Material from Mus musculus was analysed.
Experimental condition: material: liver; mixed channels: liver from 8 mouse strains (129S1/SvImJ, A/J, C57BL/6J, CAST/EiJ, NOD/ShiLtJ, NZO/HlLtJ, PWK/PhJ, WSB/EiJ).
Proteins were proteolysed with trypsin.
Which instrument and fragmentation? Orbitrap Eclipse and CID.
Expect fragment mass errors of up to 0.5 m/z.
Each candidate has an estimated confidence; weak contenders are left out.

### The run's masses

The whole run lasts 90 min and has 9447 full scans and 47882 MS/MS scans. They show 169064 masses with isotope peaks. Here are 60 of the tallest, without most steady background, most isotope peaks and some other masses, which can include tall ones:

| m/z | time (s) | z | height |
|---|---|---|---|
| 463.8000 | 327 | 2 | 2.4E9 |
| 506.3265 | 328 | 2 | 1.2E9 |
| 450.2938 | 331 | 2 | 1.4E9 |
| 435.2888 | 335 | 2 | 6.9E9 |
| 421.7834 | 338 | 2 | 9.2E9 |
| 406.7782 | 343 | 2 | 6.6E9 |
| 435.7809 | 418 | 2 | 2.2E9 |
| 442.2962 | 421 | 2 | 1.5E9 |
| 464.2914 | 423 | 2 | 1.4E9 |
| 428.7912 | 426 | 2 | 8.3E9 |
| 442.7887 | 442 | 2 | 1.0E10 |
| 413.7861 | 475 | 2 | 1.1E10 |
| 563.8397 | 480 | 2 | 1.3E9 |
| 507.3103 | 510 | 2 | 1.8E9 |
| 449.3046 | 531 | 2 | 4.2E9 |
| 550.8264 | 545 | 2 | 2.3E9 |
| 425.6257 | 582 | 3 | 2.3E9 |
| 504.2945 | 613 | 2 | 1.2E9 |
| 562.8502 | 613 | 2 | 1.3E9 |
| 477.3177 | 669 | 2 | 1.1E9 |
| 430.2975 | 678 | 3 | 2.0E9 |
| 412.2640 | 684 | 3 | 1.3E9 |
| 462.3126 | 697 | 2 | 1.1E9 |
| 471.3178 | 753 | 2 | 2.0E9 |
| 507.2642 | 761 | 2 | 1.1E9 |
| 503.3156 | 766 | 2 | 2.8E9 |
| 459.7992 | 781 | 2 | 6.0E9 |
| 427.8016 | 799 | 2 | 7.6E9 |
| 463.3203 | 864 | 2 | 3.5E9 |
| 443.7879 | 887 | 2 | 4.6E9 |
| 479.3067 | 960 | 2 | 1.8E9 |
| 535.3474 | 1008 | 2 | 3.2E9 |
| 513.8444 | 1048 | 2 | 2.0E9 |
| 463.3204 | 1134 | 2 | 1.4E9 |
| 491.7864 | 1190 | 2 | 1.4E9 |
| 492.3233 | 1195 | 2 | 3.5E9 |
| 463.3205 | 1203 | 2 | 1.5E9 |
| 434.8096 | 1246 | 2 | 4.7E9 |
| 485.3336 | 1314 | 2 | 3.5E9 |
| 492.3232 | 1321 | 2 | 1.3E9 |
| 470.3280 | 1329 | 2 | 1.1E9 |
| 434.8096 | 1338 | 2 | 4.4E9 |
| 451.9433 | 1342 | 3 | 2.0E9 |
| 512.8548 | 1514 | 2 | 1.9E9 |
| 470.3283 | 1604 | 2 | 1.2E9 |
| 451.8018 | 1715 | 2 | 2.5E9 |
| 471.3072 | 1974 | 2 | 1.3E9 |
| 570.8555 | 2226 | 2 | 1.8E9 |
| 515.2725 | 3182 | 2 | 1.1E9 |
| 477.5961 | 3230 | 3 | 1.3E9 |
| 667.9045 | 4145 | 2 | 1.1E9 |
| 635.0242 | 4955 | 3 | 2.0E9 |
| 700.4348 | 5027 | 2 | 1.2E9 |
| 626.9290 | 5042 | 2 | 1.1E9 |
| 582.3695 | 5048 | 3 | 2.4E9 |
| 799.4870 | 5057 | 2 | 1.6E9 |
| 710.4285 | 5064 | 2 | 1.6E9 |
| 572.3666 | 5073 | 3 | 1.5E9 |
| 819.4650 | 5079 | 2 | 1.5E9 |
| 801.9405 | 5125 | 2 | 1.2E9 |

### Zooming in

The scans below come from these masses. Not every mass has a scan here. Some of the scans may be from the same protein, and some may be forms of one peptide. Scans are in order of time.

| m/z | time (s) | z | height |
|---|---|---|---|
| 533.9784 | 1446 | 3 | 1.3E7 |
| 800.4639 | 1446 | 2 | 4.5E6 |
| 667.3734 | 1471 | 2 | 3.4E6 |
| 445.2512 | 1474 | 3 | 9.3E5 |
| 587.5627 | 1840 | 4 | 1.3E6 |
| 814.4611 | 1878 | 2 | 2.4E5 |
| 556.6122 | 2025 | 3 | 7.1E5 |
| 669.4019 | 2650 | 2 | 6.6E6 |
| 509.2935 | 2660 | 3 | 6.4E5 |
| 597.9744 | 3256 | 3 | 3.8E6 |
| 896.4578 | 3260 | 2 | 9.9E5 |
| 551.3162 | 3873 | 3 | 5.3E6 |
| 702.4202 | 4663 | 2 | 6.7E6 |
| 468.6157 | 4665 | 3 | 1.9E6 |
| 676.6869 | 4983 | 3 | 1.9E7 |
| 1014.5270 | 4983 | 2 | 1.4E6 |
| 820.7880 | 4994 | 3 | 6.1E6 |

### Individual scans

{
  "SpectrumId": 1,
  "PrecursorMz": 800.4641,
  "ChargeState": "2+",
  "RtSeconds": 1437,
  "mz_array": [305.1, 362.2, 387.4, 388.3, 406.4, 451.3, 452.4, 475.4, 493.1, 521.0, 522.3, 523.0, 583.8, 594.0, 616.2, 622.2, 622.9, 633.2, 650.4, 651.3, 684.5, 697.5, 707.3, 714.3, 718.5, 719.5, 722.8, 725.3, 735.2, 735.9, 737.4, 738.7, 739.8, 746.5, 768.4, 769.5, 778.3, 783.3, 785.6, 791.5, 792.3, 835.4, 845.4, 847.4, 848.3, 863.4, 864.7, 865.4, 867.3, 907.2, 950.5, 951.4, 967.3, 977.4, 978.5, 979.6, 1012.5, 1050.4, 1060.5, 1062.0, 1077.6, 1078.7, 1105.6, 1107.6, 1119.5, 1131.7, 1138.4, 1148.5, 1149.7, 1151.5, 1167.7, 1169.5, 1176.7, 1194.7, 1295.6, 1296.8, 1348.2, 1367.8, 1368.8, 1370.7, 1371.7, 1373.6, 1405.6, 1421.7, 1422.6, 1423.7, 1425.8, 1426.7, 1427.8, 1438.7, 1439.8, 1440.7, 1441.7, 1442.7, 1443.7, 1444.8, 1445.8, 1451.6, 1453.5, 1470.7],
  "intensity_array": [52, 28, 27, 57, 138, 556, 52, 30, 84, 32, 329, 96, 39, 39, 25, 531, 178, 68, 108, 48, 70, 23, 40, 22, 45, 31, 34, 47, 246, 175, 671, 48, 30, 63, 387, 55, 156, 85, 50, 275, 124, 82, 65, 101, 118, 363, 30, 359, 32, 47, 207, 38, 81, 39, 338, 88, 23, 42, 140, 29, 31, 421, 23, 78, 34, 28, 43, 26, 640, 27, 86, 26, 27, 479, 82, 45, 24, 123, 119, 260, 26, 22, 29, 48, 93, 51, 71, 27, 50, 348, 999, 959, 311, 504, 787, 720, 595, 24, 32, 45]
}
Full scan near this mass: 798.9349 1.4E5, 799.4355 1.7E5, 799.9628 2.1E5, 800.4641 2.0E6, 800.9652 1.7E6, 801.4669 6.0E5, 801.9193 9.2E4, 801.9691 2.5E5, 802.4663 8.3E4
Best match: [TMTpro]-TSEIQSQAK[TMTpro] - very high
Protein: Apolipoprotein A-II (Apoa2, P09813)
Interpreted peaks:
| m/z | ion |
|---|---|
| 451.3 | y1 |
| 522.3 | y2 |
| 650.4 | y3 |
| 737.4 | y4 |
| 865.4 | y5 |
| 978.5 | y6 |
| 1107.6 | y7 |
| 1194.7 | y8 |
| 406.4 | b1 |
| 493.1 | b2 |
| 622.2 | b3 |
| 735.2 | b4 |
| 863.4 | b5 |
| 950.5 | b6 |
| 1078.7 | b7 |
| 1149.7 | b8 |
| 847.4 | y5-H2O |
| 848.3 | y5-NH3 |
| 1176.7 | y8-H2O |
| 475.4 | b2-H2O |
| 845.4 | b5-H2O |
| 1060.5 | b7-H2O |
| 1131.7 | b8-H2O |
| 835.4 | a5 |
| 791.5 | precursor-H2O++ |
| 452.4 | y1 iso1 |
| 651.3 | y3 iso1 |
| 951.4 | b6 iso1 |
| 979.6 | y6 iso1 |

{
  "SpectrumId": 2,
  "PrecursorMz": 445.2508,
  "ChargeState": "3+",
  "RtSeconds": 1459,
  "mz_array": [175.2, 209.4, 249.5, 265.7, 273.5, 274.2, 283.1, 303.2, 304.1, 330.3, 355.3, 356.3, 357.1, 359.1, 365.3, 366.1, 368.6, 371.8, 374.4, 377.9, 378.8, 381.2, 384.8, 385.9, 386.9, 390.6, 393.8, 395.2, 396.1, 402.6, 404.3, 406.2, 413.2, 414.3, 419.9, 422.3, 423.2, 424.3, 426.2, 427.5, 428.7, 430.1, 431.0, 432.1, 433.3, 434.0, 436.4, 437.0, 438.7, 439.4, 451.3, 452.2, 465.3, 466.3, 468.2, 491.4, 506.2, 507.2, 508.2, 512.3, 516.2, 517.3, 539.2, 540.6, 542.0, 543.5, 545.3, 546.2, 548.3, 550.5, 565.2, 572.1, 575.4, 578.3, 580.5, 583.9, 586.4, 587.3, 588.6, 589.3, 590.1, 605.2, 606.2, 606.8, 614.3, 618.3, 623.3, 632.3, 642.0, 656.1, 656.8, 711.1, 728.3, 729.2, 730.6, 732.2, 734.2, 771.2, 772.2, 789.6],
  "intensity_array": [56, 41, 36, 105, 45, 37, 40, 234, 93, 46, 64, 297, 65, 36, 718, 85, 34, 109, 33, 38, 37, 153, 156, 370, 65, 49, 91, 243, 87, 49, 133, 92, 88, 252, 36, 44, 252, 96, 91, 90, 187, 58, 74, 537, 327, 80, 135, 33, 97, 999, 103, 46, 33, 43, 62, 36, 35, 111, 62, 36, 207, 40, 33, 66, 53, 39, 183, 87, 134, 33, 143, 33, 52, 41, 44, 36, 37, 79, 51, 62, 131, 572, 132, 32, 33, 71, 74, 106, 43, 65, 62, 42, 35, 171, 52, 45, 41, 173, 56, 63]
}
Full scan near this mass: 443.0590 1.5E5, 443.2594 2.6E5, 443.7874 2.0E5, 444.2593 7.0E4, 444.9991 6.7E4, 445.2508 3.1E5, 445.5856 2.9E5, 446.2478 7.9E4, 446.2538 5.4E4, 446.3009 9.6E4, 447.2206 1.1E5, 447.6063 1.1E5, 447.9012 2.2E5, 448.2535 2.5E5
Best match: [TMTpro]-VSGGPSLEQR - very high
Protein: Eukaryotic translation initiation factor 3 subunit L (Eif3l, Q8QZY1)
Interpreted peaks:
| m/z | ion |
|---|---|
| 175.2 | y1 |
| 303.2 | y2 |
| 432.1 | y3 |
| 545.3 | y4 |
| 632.3 | y5 |
| 729.2 | y6 |
| 365.3 | y6++ |
| 393.8 | y7++ |
| 404.3 | b1 |
| 548.3 | b3 |
| 605.2 | b4 |
| 395.2 | b6++ |
| 516.2 | b8++ |
| 439.4 | precursor-H2O+++ |
| 546.2 | y4 iso1 |
| 606.2 | b4 iso1 |

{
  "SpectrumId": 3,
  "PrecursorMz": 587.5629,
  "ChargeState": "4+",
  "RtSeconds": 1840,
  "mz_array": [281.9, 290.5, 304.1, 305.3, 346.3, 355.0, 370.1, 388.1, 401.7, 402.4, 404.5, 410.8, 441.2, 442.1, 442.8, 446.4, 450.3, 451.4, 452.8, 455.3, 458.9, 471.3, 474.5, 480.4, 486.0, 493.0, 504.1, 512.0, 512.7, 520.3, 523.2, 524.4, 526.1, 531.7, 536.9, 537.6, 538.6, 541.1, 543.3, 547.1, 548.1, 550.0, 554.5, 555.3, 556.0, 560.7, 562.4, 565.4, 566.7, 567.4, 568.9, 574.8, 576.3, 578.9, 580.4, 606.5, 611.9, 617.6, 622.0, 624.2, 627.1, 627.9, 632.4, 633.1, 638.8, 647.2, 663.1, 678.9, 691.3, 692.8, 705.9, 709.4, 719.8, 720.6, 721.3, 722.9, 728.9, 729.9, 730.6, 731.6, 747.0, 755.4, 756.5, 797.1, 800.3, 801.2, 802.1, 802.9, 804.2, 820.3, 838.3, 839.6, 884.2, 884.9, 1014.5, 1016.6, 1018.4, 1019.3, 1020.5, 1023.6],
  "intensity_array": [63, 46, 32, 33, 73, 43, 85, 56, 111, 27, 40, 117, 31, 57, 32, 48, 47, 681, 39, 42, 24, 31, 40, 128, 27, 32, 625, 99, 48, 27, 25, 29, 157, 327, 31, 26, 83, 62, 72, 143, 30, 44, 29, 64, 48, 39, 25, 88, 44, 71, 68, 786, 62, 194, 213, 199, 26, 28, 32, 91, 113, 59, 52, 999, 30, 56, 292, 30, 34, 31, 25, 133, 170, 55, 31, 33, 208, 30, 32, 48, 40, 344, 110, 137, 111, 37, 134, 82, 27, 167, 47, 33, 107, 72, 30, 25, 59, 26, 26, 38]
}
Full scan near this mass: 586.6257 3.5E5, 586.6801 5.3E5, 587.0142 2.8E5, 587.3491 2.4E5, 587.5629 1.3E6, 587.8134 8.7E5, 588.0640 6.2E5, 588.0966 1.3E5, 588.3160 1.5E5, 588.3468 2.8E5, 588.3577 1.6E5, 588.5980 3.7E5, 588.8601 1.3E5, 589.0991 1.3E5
Best match: [TMTpro]-HHAAYVNNLNAT[Formyl]EEK[TMTpro] - high
Protein: Superoxide dismutase [Mn], mitochondrial (Sod2, P09671)
Interpreted peaks:
| m/z | ion |
|---|---|
| 451.4 | y1 |
| 580.4 | y2 |
| 709.4 | y3 |
| 1023.6 | y6 |
| 606.5 | b8++ |
| 663.1 | b9++ |
| 719.8 | b10++ |
| 480.4 | b10+++ |
| 755.4 | b11++ |
| 504.1 | b11+++ |
| 547.1 | b12+++ |
| 633.1 | b14+++ |
| 820.3 | b12++ or y4-H2O |

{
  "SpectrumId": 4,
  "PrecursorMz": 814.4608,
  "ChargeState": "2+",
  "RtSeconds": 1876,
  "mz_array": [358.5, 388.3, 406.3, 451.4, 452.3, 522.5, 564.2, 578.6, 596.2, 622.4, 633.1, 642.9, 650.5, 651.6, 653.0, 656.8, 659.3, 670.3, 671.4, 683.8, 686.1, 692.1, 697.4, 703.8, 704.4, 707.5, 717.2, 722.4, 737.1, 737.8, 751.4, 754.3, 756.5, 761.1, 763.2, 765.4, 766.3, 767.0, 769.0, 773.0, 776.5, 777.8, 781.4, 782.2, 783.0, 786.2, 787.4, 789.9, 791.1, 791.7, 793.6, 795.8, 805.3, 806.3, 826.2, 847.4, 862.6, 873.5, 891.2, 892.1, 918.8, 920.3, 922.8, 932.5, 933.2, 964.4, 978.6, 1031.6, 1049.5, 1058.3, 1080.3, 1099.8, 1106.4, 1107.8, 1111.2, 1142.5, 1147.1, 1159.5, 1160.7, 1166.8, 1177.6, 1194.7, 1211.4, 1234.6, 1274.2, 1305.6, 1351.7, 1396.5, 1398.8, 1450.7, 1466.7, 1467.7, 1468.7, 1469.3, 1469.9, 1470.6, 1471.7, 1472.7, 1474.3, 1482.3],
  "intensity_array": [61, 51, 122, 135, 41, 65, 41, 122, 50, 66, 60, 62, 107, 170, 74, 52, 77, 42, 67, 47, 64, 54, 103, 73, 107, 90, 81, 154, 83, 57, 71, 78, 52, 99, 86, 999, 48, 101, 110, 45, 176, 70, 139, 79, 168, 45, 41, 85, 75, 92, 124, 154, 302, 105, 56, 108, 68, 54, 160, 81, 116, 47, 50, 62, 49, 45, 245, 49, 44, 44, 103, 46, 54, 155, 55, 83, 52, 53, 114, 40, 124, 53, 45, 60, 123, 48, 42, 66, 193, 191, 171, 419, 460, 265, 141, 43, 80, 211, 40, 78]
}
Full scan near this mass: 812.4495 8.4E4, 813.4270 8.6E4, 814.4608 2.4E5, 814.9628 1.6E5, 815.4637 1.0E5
Against scan 1, the neutral mass is about 27.99 Da heavier. Recurring here: scan 1's b1, y1 and y2. Shifted by that mass: scan 1's b8 to 1177.6.
Best match: [TMTpro]-TS[Formyl]EIQSQAK[TMTpro] - moderate; or [TMTpro]-TSEIQS[Formyl]QAK[TMTpro] - very low; or [TMTpro]-T[Formyl]SEIQSQAK[TMTpro] - very low
The peaks do not settle the modification site.
Protein: Apolipoprotein A-II (Apoa2, P09813)
Interpreted peaks, assuming the first:
| m/z | ion |
|---|---|
| 451.4 | y1 |
| 522.5 | y2 |
| 406.3 | b1 |
| 1177.6 | b8 |
| 873.5 | b5-H2O |
| 622.4 | a3 |
| 650.5 | y3 or b3 |
| 978.6 | b6 or y6 |
| 805.3 | precursor-H2O++ |
| 452.3 | y1 iso1 |

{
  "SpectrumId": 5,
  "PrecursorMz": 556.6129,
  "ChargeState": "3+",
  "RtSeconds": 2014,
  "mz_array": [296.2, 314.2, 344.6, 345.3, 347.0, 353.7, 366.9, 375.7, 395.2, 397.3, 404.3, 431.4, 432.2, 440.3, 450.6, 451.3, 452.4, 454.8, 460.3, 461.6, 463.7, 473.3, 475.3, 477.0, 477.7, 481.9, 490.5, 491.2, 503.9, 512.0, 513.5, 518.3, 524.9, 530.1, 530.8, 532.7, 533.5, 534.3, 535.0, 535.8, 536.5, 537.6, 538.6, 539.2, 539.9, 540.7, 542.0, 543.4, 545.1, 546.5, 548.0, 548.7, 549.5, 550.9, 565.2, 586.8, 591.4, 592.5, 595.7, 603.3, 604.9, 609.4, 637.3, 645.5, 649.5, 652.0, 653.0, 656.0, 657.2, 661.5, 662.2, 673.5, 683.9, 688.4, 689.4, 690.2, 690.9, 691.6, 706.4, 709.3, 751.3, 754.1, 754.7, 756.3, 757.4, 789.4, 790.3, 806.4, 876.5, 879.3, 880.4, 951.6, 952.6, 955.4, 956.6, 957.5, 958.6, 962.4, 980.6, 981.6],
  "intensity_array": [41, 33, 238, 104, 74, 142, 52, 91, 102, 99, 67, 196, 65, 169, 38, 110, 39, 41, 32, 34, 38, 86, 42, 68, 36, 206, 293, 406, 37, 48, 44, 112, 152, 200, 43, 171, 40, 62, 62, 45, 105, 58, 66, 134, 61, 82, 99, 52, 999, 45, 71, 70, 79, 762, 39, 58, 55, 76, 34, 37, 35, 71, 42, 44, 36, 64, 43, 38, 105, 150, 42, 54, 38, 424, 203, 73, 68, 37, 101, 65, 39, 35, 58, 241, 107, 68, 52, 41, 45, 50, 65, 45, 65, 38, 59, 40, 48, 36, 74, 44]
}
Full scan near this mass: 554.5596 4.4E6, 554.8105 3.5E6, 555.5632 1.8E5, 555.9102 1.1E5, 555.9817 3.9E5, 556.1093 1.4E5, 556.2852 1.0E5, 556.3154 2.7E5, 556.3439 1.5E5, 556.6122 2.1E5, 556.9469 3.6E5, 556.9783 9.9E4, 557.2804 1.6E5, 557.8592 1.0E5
Best match: [TMTpro]-EGTGTETPMIGDR - very high
Protein: Peptidyl-prolyl cis-trans isomerase FKBP4 (Fkbp4, P30416)
Interpreted peaks:
| m/z | ion |
|---|---|
| 460.3 | y4 |
| 591.4 | y5 |
| 688.4 | y6 |
| 344.6 | y6++ |
| 789.4 | y7 |
| 395.2 | y7++ |
| 440.3 | b6++ |
| 980.6 | b7 |
| 661.5 | b10++ |
| 473.3 | b2-H2O |
| 431.4 | b6-H2O++ |
| 481.9 | b7-H2O++ |
| 491.2 | b2 or b7++ |
| 539.2 | b8++ or y10++ |
| 550.9 | precursor-H2O+++ |
| 689.4 | y6 iso1 |
| 981.6 | b7 iso1 |

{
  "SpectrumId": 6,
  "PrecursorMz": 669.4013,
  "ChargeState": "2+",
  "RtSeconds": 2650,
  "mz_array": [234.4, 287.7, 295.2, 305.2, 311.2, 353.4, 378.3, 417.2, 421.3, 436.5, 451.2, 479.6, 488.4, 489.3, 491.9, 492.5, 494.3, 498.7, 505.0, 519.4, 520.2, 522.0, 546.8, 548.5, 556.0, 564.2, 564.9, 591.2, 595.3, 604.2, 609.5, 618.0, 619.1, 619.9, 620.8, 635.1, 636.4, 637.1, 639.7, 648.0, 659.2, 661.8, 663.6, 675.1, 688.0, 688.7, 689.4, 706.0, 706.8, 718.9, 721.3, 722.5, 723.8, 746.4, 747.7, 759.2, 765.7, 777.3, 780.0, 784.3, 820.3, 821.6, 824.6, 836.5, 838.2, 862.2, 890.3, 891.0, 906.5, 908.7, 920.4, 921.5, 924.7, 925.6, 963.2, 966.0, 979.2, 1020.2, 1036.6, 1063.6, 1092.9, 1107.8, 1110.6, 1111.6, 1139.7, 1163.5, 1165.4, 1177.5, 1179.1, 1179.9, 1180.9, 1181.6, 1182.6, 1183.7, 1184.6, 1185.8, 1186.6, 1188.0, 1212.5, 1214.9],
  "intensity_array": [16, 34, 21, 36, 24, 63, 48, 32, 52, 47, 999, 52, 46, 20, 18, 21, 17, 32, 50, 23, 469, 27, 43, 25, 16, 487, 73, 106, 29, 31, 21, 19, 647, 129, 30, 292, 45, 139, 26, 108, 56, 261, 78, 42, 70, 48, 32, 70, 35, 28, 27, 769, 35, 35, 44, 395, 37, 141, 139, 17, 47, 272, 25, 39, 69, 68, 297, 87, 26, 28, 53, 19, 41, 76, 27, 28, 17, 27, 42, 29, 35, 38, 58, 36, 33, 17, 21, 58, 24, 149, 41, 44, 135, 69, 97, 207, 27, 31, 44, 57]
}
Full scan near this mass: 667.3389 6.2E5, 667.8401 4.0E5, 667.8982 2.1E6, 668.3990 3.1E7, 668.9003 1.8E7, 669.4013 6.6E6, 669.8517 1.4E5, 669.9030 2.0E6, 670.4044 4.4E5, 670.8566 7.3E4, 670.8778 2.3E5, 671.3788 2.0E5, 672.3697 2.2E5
Best match: no reliable match

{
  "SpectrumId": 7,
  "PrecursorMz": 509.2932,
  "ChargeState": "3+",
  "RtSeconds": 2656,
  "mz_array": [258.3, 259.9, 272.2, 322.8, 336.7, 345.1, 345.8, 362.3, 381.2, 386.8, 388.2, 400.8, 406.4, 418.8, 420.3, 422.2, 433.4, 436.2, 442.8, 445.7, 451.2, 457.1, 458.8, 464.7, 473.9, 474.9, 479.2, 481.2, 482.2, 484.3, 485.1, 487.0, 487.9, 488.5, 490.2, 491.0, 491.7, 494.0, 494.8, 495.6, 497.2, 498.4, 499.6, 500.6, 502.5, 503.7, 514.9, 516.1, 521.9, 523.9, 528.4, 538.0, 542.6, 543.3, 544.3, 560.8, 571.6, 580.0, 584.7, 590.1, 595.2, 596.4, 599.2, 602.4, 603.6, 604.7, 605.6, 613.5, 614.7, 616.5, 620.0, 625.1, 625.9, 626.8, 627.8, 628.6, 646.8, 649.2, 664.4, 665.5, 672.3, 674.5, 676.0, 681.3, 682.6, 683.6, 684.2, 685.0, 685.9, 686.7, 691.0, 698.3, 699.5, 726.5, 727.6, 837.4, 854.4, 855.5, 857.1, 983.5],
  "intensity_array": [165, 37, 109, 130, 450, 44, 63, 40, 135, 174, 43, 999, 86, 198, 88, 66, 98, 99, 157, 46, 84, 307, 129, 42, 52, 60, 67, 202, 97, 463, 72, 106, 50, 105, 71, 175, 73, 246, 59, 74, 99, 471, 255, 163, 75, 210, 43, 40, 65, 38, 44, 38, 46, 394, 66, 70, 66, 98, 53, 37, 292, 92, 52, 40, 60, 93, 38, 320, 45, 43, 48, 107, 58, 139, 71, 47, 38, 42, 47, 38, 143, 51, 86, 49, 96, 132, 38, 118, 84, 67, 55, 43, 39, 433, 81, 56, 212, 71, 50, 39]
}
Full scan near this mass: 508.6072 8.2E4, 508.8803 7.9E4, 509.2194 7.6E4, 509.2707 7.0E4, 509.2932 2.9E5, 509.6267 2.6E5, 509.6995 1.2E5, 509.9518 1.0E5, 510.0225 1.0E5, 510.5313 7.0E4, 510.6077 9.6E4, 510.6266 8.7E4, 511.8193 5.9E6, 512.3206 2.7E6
Best match: [TMTpro]-THEQLT[Formyl]PLVR - high
Protein: Apolipoprotein A-II (Apoa2, P09813)
Interpreted peaks:
| m/z | ion |
|---|---|
| 484.3 | y4 |
| 613.5 | y5 |
| 726.5 | y6 |
| 854.4 | y7 |
| 983.5 | y8 |
| 560.8 | y9++ |
| 543.3 | b2 |
| 272.2 | b2++ |
| 672.3 | b3 |
| 336.7 | b3++ |
| 400.8 | b4++ |
| 457.1 | b5++ |
| 626.8 | b8++ |
| 485.1 | y4 iso1 |
| 544.3 | b2 iso1 |
| 614.7 | y5 iso1 |
| 727.6 | y6 iso1 |
| 855.5 | y7 iso1 |

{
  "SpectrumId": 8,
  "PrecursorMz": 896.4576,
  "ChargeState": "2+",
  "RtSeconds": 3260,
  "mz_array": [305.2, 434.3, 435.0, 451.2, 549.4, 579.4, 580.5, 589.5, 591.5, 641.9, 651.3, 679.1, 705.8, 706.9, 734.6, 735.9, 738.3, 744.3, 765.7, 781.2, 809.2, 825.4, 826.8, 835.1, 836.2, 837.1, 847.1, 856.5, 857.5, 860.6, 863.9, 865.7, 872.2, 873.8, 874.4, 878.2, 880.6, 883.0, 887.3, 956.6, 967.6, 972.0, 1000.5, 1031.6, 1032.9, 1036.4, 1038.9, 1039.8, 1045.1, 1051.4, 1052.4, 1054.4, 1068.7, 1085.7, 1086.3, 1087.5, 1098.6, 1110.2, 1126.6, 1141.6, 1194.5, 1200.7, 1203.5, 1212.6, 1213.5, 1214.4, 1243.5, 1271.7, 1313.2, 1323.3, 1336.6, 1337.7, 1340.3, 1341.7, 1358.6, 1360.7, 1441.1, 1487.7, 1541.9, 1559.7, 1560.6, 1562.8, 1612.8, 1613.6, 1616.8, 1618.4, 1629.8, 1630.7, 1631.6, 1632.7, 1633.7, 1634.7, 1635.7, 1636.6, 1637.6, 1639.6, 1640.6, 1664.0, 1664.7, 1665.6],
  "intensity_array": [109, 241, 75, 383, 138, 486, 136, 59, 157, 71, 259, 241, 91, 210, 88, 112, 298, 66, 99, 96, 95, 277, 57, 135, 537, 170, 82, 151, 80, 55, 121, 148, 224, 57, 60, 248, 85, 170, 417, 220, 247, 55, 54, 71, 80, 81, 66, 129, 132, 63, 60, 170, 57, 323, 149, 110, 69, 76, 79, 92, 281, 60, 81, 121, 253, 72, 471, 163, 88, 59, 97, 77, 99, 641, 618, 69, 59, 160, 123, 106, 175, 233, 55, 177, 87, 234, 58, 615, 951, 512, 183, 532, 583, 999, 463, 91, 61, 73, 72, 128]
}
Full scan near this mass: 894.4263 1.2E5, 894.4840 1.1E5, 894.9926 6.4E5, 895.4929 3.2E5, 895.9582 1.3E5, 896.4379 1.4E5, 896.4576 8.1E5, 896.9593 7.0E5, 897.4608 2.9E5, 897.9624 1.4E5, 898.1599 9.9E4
Best match: [TMTpro]-ESWEMSSAEK[TMTpro] - very high
Protein: Peptidyl-prolyl cis-trans isomerase FKBP4 (Fkbp4, P30416)
Interpreted peaks:
| m/z | ion |
|---|---|
| 451.2 | y1 |
| 651.3 | y3 |
| 738.3 | y4 |
| 825.4 | y5 |
| 956.6 | y6 |
| 1085.7 | y7 |
| 1271.7 | y8 |
| 1358.6 | y9 |
| 434.3 | b1 |
| 836.2 | b4 |
| 1054.4 | b6 |
| 1141.6 | b7 |
| 1212.6 | b8 |
| 1341.7 | b9 |
| 1036.4 | b6-H2O |
| 1194.5 | b8-H2O |
| 1323.3 | b9-H2O |
| 887.3 | precursor-H2O++ |
| 837.1 | b4 iso1 |

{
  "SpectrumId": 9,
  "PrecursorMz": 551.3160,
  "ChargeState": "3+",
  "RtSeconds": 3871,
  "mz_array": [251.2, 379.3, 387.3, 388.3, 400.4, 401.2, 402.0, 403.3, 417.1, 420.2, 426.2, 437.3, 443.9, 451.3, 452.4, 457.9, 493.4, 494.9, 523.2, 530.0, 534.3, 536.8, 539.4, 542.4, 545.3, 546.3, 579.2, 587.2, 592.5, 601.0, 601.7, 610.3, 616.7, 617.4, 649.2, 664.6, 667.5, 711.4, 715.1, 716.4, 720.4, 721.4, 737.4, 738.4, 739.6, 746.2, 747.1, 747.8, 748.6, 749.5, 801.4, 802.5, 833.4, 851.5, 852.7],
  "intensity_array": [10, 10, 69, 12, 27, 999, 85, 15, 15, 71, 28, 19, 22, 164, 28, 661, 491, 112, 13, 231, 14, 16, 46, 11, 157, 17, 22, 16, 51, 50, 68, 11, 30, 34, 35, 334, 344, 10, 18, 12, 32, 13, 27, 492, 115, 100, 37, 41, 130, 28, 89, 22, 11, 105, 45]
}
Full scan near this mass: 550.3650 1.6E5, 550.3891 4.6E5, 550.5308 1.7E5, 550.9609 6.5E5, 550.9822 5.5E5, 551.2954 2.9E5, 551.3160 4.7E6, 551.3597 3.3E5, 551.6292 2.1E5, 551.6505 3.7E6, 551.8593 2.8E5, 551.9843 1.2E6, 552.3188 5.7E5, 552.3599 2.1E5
Best match: [TMTpro]-DMIHIADTK[TMTpro] - very high
Protein: Eukaryotic translation initiation factor 3 subunit L (Eif3l, Q8QZY1)
Interpreted peaks:
| m/z | ion |
|---|---|
| 451.3 | y1 |
| 667.5 | y3 |
| 738.4 | y4 |
| 851.5 | y5 |
| 426.2 | y5++ |
| 494.9 | y6++ |
| 420.2 | b1 |
| 801.4 | b4 |
| 401.2 | b4++ |
| 457.9 | b5++ |
| 493.4 | b6++ |
| 720.4 | y4-H2O |
| 545.3 | precursor-H2O+++ |
| 452.4 | y1 iso1 |
| 721.4 | y4-H2O iso1 |
| 802.5 | b4 iso1 |
| 852.7 | y5 iso1 |

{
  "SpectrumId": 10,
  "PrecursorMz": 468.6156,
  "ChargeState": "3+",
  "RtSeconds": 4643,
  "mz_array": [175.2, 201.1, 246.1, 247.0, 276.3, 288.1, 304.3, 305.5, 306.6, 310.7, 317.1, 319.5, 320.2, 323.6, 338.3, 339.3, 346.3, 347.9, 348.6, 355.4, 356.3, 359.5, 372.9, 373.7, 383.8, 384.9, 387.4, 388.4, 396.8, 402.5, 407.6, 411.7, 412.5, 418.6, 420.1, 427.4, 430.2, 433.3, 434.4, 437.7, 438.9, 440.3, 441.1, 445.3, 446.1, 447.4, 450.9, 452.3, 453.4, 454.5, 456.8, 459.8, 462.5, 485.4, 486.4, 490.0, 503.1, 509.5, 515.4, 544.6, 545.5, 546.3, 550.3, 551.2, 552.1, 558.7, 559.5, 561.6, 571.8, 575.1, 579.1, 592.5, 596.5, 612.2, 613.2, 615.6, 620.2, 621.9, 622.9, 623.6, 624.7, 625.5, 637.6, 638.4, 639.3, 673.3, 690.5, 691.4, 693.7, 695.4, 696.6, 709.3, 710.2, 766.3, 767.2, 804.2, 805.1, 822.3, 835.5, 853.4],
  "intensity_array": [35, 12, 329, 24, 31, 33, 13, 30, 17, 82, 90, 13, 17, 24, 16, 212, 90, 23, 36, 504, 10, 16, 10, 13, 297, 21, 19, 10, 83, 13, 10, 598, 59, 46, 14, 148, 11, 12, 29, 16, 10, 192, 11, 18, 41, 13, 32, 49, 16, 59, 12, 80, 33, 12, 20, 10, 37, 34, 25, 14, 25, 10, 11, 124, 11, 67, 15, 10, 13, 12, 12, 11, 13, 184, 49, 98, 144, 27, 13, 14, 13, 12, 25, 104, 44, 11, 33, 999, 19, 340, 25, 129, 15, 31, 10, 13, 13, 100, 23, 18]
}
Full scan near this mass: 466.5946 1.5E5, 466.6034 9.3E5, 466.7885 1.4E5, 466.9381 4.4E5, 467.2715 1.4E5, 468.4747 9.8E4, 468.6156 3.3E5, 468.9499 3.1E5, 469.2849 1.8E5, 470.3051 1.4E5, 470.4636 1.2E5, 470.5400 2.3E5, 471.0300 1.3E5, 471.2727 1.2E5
Best match: [TMTpro]-FVSGPPQVIR - very high
Protein: Ethylmalonyl-CoA decarboxylase (Echdc1, Q9D9V3)
Interpreted peaks:
| m/z | ion |
|---|---|
| 175.2 | y1 |
| 288.1 | y2 |
| 515.4 | y4 |
| 612.2 | y5 |
| 709.3 | y6 |
| 355.4 | y6++ |
| 766.3 | y7 |
| 383.8 | y7++ |
| 427.4 | y8++ |
| 452.3 | b1 |
| 551.2 | b2 |
| 638.4 | b3 |
| 695.4 | b4 |
| 396.8 | b5++ |
| 558.7 | b8++ |
| 615.6 | b9++ |
| 620.2 | b3-H2O |
| 453.4 | b1 iso1 |
| 552.1 | b2 iso1 |
| 613.2 | y5 iso1 |
| 639.3 | b3 iso1 |
| 710.2 | y6 iso1 |
| 767.2 | y7 iso1 |

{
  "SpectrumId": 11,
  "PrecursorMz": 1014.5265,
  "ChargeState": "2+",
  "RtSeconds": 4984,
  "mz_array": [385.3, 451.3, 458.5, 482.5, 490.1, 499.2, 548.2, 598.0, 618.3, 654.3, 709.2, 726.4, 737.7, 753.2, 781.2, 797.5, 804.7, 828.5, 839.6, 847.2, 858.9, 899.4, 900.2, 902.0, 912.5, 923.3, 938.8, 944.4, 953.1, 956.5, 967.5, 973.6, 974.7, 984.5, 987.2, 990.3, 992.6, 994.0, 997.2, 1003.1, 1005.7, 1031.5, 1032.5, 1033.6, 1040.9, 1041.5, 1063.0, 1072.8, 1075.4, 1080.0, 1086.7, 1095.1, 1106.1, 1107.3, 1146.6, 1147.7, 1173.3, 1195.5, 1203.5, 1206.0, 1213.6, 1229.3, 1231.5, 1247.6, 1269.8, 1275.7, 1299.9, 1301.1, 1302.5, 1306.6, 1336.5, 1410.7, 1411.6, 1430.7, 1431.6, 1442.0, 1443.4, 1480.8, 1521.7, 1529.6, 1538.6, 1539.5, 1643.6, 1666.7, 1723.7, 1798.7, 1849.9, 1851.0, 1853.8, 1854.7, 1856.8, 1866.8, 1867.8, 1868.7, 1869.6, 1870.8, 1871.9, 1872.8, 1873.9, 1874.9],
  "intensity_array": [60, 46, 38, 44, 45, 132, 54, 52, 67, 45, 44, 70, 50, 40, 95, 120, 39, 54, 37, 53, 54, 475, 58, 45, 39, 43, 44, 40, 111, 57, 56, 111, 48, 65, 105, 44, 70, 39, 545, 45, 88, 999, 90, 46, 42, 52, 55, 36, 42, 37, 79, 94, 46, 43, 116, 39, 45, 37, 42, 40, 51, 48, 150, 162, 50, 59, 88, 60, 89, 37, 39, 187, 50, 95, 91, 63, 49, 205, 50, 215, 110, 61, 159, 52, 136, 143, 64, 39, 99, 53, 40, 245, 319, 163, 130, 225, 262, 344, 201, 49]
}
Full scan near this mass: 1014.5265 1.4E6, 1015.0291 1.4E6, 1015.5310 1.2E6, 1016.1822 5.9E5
Best match: [TMTpro]-GQQYTDSFAQVNPLR - very high
Protein: glutathione transferase (Gm20441, G3UYJ7)
Interpreted peaks:
| m/z | ion |
|---|---|
| 385.3 | y3 |
| 499.2 | y4 |
| 726.4 | y6 |
| 797.5 | y7 |
| 944.4 | y8 |
| 1031.5 | y9 |
| 1146.6 | y10 |
| 1247.6 | y11 |
| 1410.7 | y12 |
| 1538.6 | y13 |
| 1666.7 | y14 |
| 490.1 | b2 |
| 618.3 | b3 |
| 781.2 | b4 |
| 997.2 | b6 |
| 1231.5 | b8 |
| 1302.5 | b9 |
| 1430.7 | b10 |
| 1529.6 | b11 |
| 1643.6 | b12 |
| 1853.8 | b14 |
| 1521.7 | y13-NH3 |
| 1213.6 | b8-H2O |
| 1723.7 | b13-NH3 |
| 753.2 | a4 |
| 1203.5 | a8 |
| 1005.7 | precursor-H2O++ |
| 1032.5 | y9 iso1 |
| 1147.7 | y10 iso1 |
| 1411.6 | y12 iso1 |
| 1431.6 | b10 iso1 |
| 1539.5 | y13 iso1 |
| 1854.7 | b14 iso1 |

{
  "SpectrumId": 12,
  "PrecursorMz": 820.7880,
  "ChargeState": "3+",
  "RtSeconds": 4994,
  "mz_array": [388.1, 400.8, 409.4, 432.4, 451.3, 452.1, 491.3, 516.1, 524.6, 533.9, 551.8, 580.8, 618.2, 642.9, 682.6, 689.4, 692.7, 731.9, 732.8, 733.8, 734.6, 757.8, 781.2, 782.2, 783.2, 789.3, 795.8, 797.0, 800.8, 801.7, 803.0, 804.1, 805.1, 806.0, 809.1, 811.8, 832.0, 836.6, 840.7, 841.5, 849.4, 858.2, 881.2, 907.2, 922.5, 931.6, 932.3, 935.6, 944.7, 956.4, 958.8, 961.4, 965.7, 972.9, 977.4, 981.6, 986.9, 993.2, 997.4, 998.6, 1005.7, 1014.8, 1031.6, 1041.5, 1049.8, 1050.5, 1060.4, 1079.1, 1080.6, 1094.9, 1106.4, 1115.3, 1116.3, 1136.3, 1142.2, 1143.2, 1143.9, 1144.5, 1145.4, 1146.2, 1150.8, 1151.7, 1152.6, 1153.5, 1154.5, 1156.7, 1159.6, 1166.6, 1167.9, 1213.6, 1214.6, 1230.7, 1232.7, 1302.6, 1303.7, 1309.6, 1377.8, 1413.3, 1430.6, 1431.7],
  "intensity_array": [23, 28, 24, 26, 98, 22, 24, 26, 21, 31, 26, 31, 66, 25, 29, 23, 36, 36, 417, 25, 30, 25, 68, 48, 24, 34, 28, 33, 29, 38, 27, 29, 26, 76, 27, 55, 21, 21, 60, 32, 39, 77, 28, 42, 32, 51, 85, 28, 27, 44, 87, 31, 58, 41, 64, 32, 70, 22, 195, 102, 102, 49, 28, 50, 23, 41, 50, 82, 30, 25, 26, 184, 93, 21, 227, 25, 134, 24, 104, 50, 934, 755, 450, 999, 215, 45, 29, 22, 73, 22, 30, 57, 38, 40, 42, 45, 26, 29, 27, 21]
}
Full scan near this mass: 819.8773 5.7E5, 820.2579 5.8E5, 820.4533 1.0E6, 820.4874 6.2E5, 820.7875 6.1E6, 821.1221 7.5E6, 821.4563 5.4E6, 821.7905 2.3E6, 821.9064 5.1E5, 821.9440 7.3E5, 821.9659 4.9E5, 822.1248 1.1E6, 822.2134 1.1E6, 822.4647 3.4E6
Relative to scan 11, this peptide measures about 432.30 Da heavier. Shared peaks include that scan's b3, b6, b9 and b10. Moved by the same mass: that scan's y4 to 931.6 (y5 here).
Best match: [TMTpro]-GQQYTDSFAQVNPLRK[TMTpro] - very high
Protein: glutathione transferase (Gm20441, G3UYJ7)
Interpreted peaks:
| m/z | ion |
|---|---|
| 451.3 | y1 |
| 931.6 | y5 |
| 732.8 | y10++ |
| 618.2 | b3 |
| 997.4 | b6 |
| 1302.6 | b9 |
| 1430.6 | b10 |
| 1005.7 | b15++ |
| 998.6 | b6 iso1 |
| 1431.7 | b10 iso1 |

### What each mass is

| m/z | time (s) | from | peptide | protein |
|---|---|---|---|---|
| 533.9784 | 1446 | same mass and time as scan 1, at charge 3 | [TMTpro]-TSEIQSQAK[TMTpro] | Apoa2 |
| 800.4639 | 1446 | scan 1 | [TMTpro]-TSEIQSQAK[TMTpro] | Apoa2 |
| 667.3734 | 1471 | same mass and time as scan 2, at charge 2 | [TMTpro]-VSGGPSLEQR | Eif3l |
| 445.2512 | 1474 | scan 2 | [TMTpro]-VSGGPSLEQR | Eif3l |
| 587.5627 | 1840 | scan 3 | [TMTpro]-HHAAYVNNLNAT[Formyl]EEK[TMTpro] | Sod2 |
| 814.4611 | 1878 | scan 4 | [TMTpro]-TS[Formyl]EIQSQAK[TMTpro] (site uncertain) | Apoa2 |
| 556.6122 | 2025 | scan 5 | [TMTpro]-EGTGTETPMIGDR | Fkbp4 |
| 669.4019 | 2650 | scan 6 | unknown | - |
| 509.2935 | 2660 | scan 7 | [TMTpro]-THEQLT[Formyl]PLVR | Apoa2 |
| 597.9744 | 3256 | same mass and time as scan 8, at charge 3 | [TMTpro]-ESWEMSSAEK[TMTpro] | Fkbp4 |
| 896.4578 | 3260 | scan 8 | [TMTpro]-ESWEMSSAEK[TMTpro] | Fkbp4 |
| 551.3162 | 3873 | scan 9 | [TMTpro]-DMIHIADTK[TMTpro] | Eif3l |
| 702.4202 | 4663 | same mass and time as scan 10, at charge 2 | [TMTpro]-FVSGPPQVIR | Echdc1 |
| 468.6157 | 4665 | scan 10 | [TMTpro]-FVSGPPQVIR | Echdc1 |
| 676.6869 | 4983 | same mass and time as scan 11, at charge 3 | [TMTpro]-GQQYTDSFAQVNPLR | glutathione transferase (G3UYJ7) |
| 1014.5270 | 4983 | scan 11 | [TMTpro]-GQQYTDSFAQVNPLR | glutathione transferase (G3UYJ7) |
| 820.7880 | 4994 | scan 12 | [TMTpro]-GQQYTDSFAQVNPLRK[TMTpro] | glutathione transferase (G3UYJ7) |

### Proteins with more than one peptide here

- Scans 1, 4 and 7: 2 peptides of Apolipoprotein A-II (Apoa2, P09813). These scans cover residues 54-62 and 68-77 of its 102 residues.
- Scans 2 and 9: 2 peptides of Eukaryotic translation initiation factor 3 subunit L (Eif3l, Q8QZY1). These scans cover residues 144-153 and 526-534 of its 564 residues.
- Scans 5 and 8: 2 peptides of Peptidyl-prolyl cis-trans isomerase FKBP4 (Fkbp4, P30416). These scans cover residues 40-52 and 257-266 of its 458 residues.
- Scans 11 and 12: 2 peptides of glutathione transferase (Gm20441, G3UYJ7). These scans cover residues 37-52 of its 252 residues.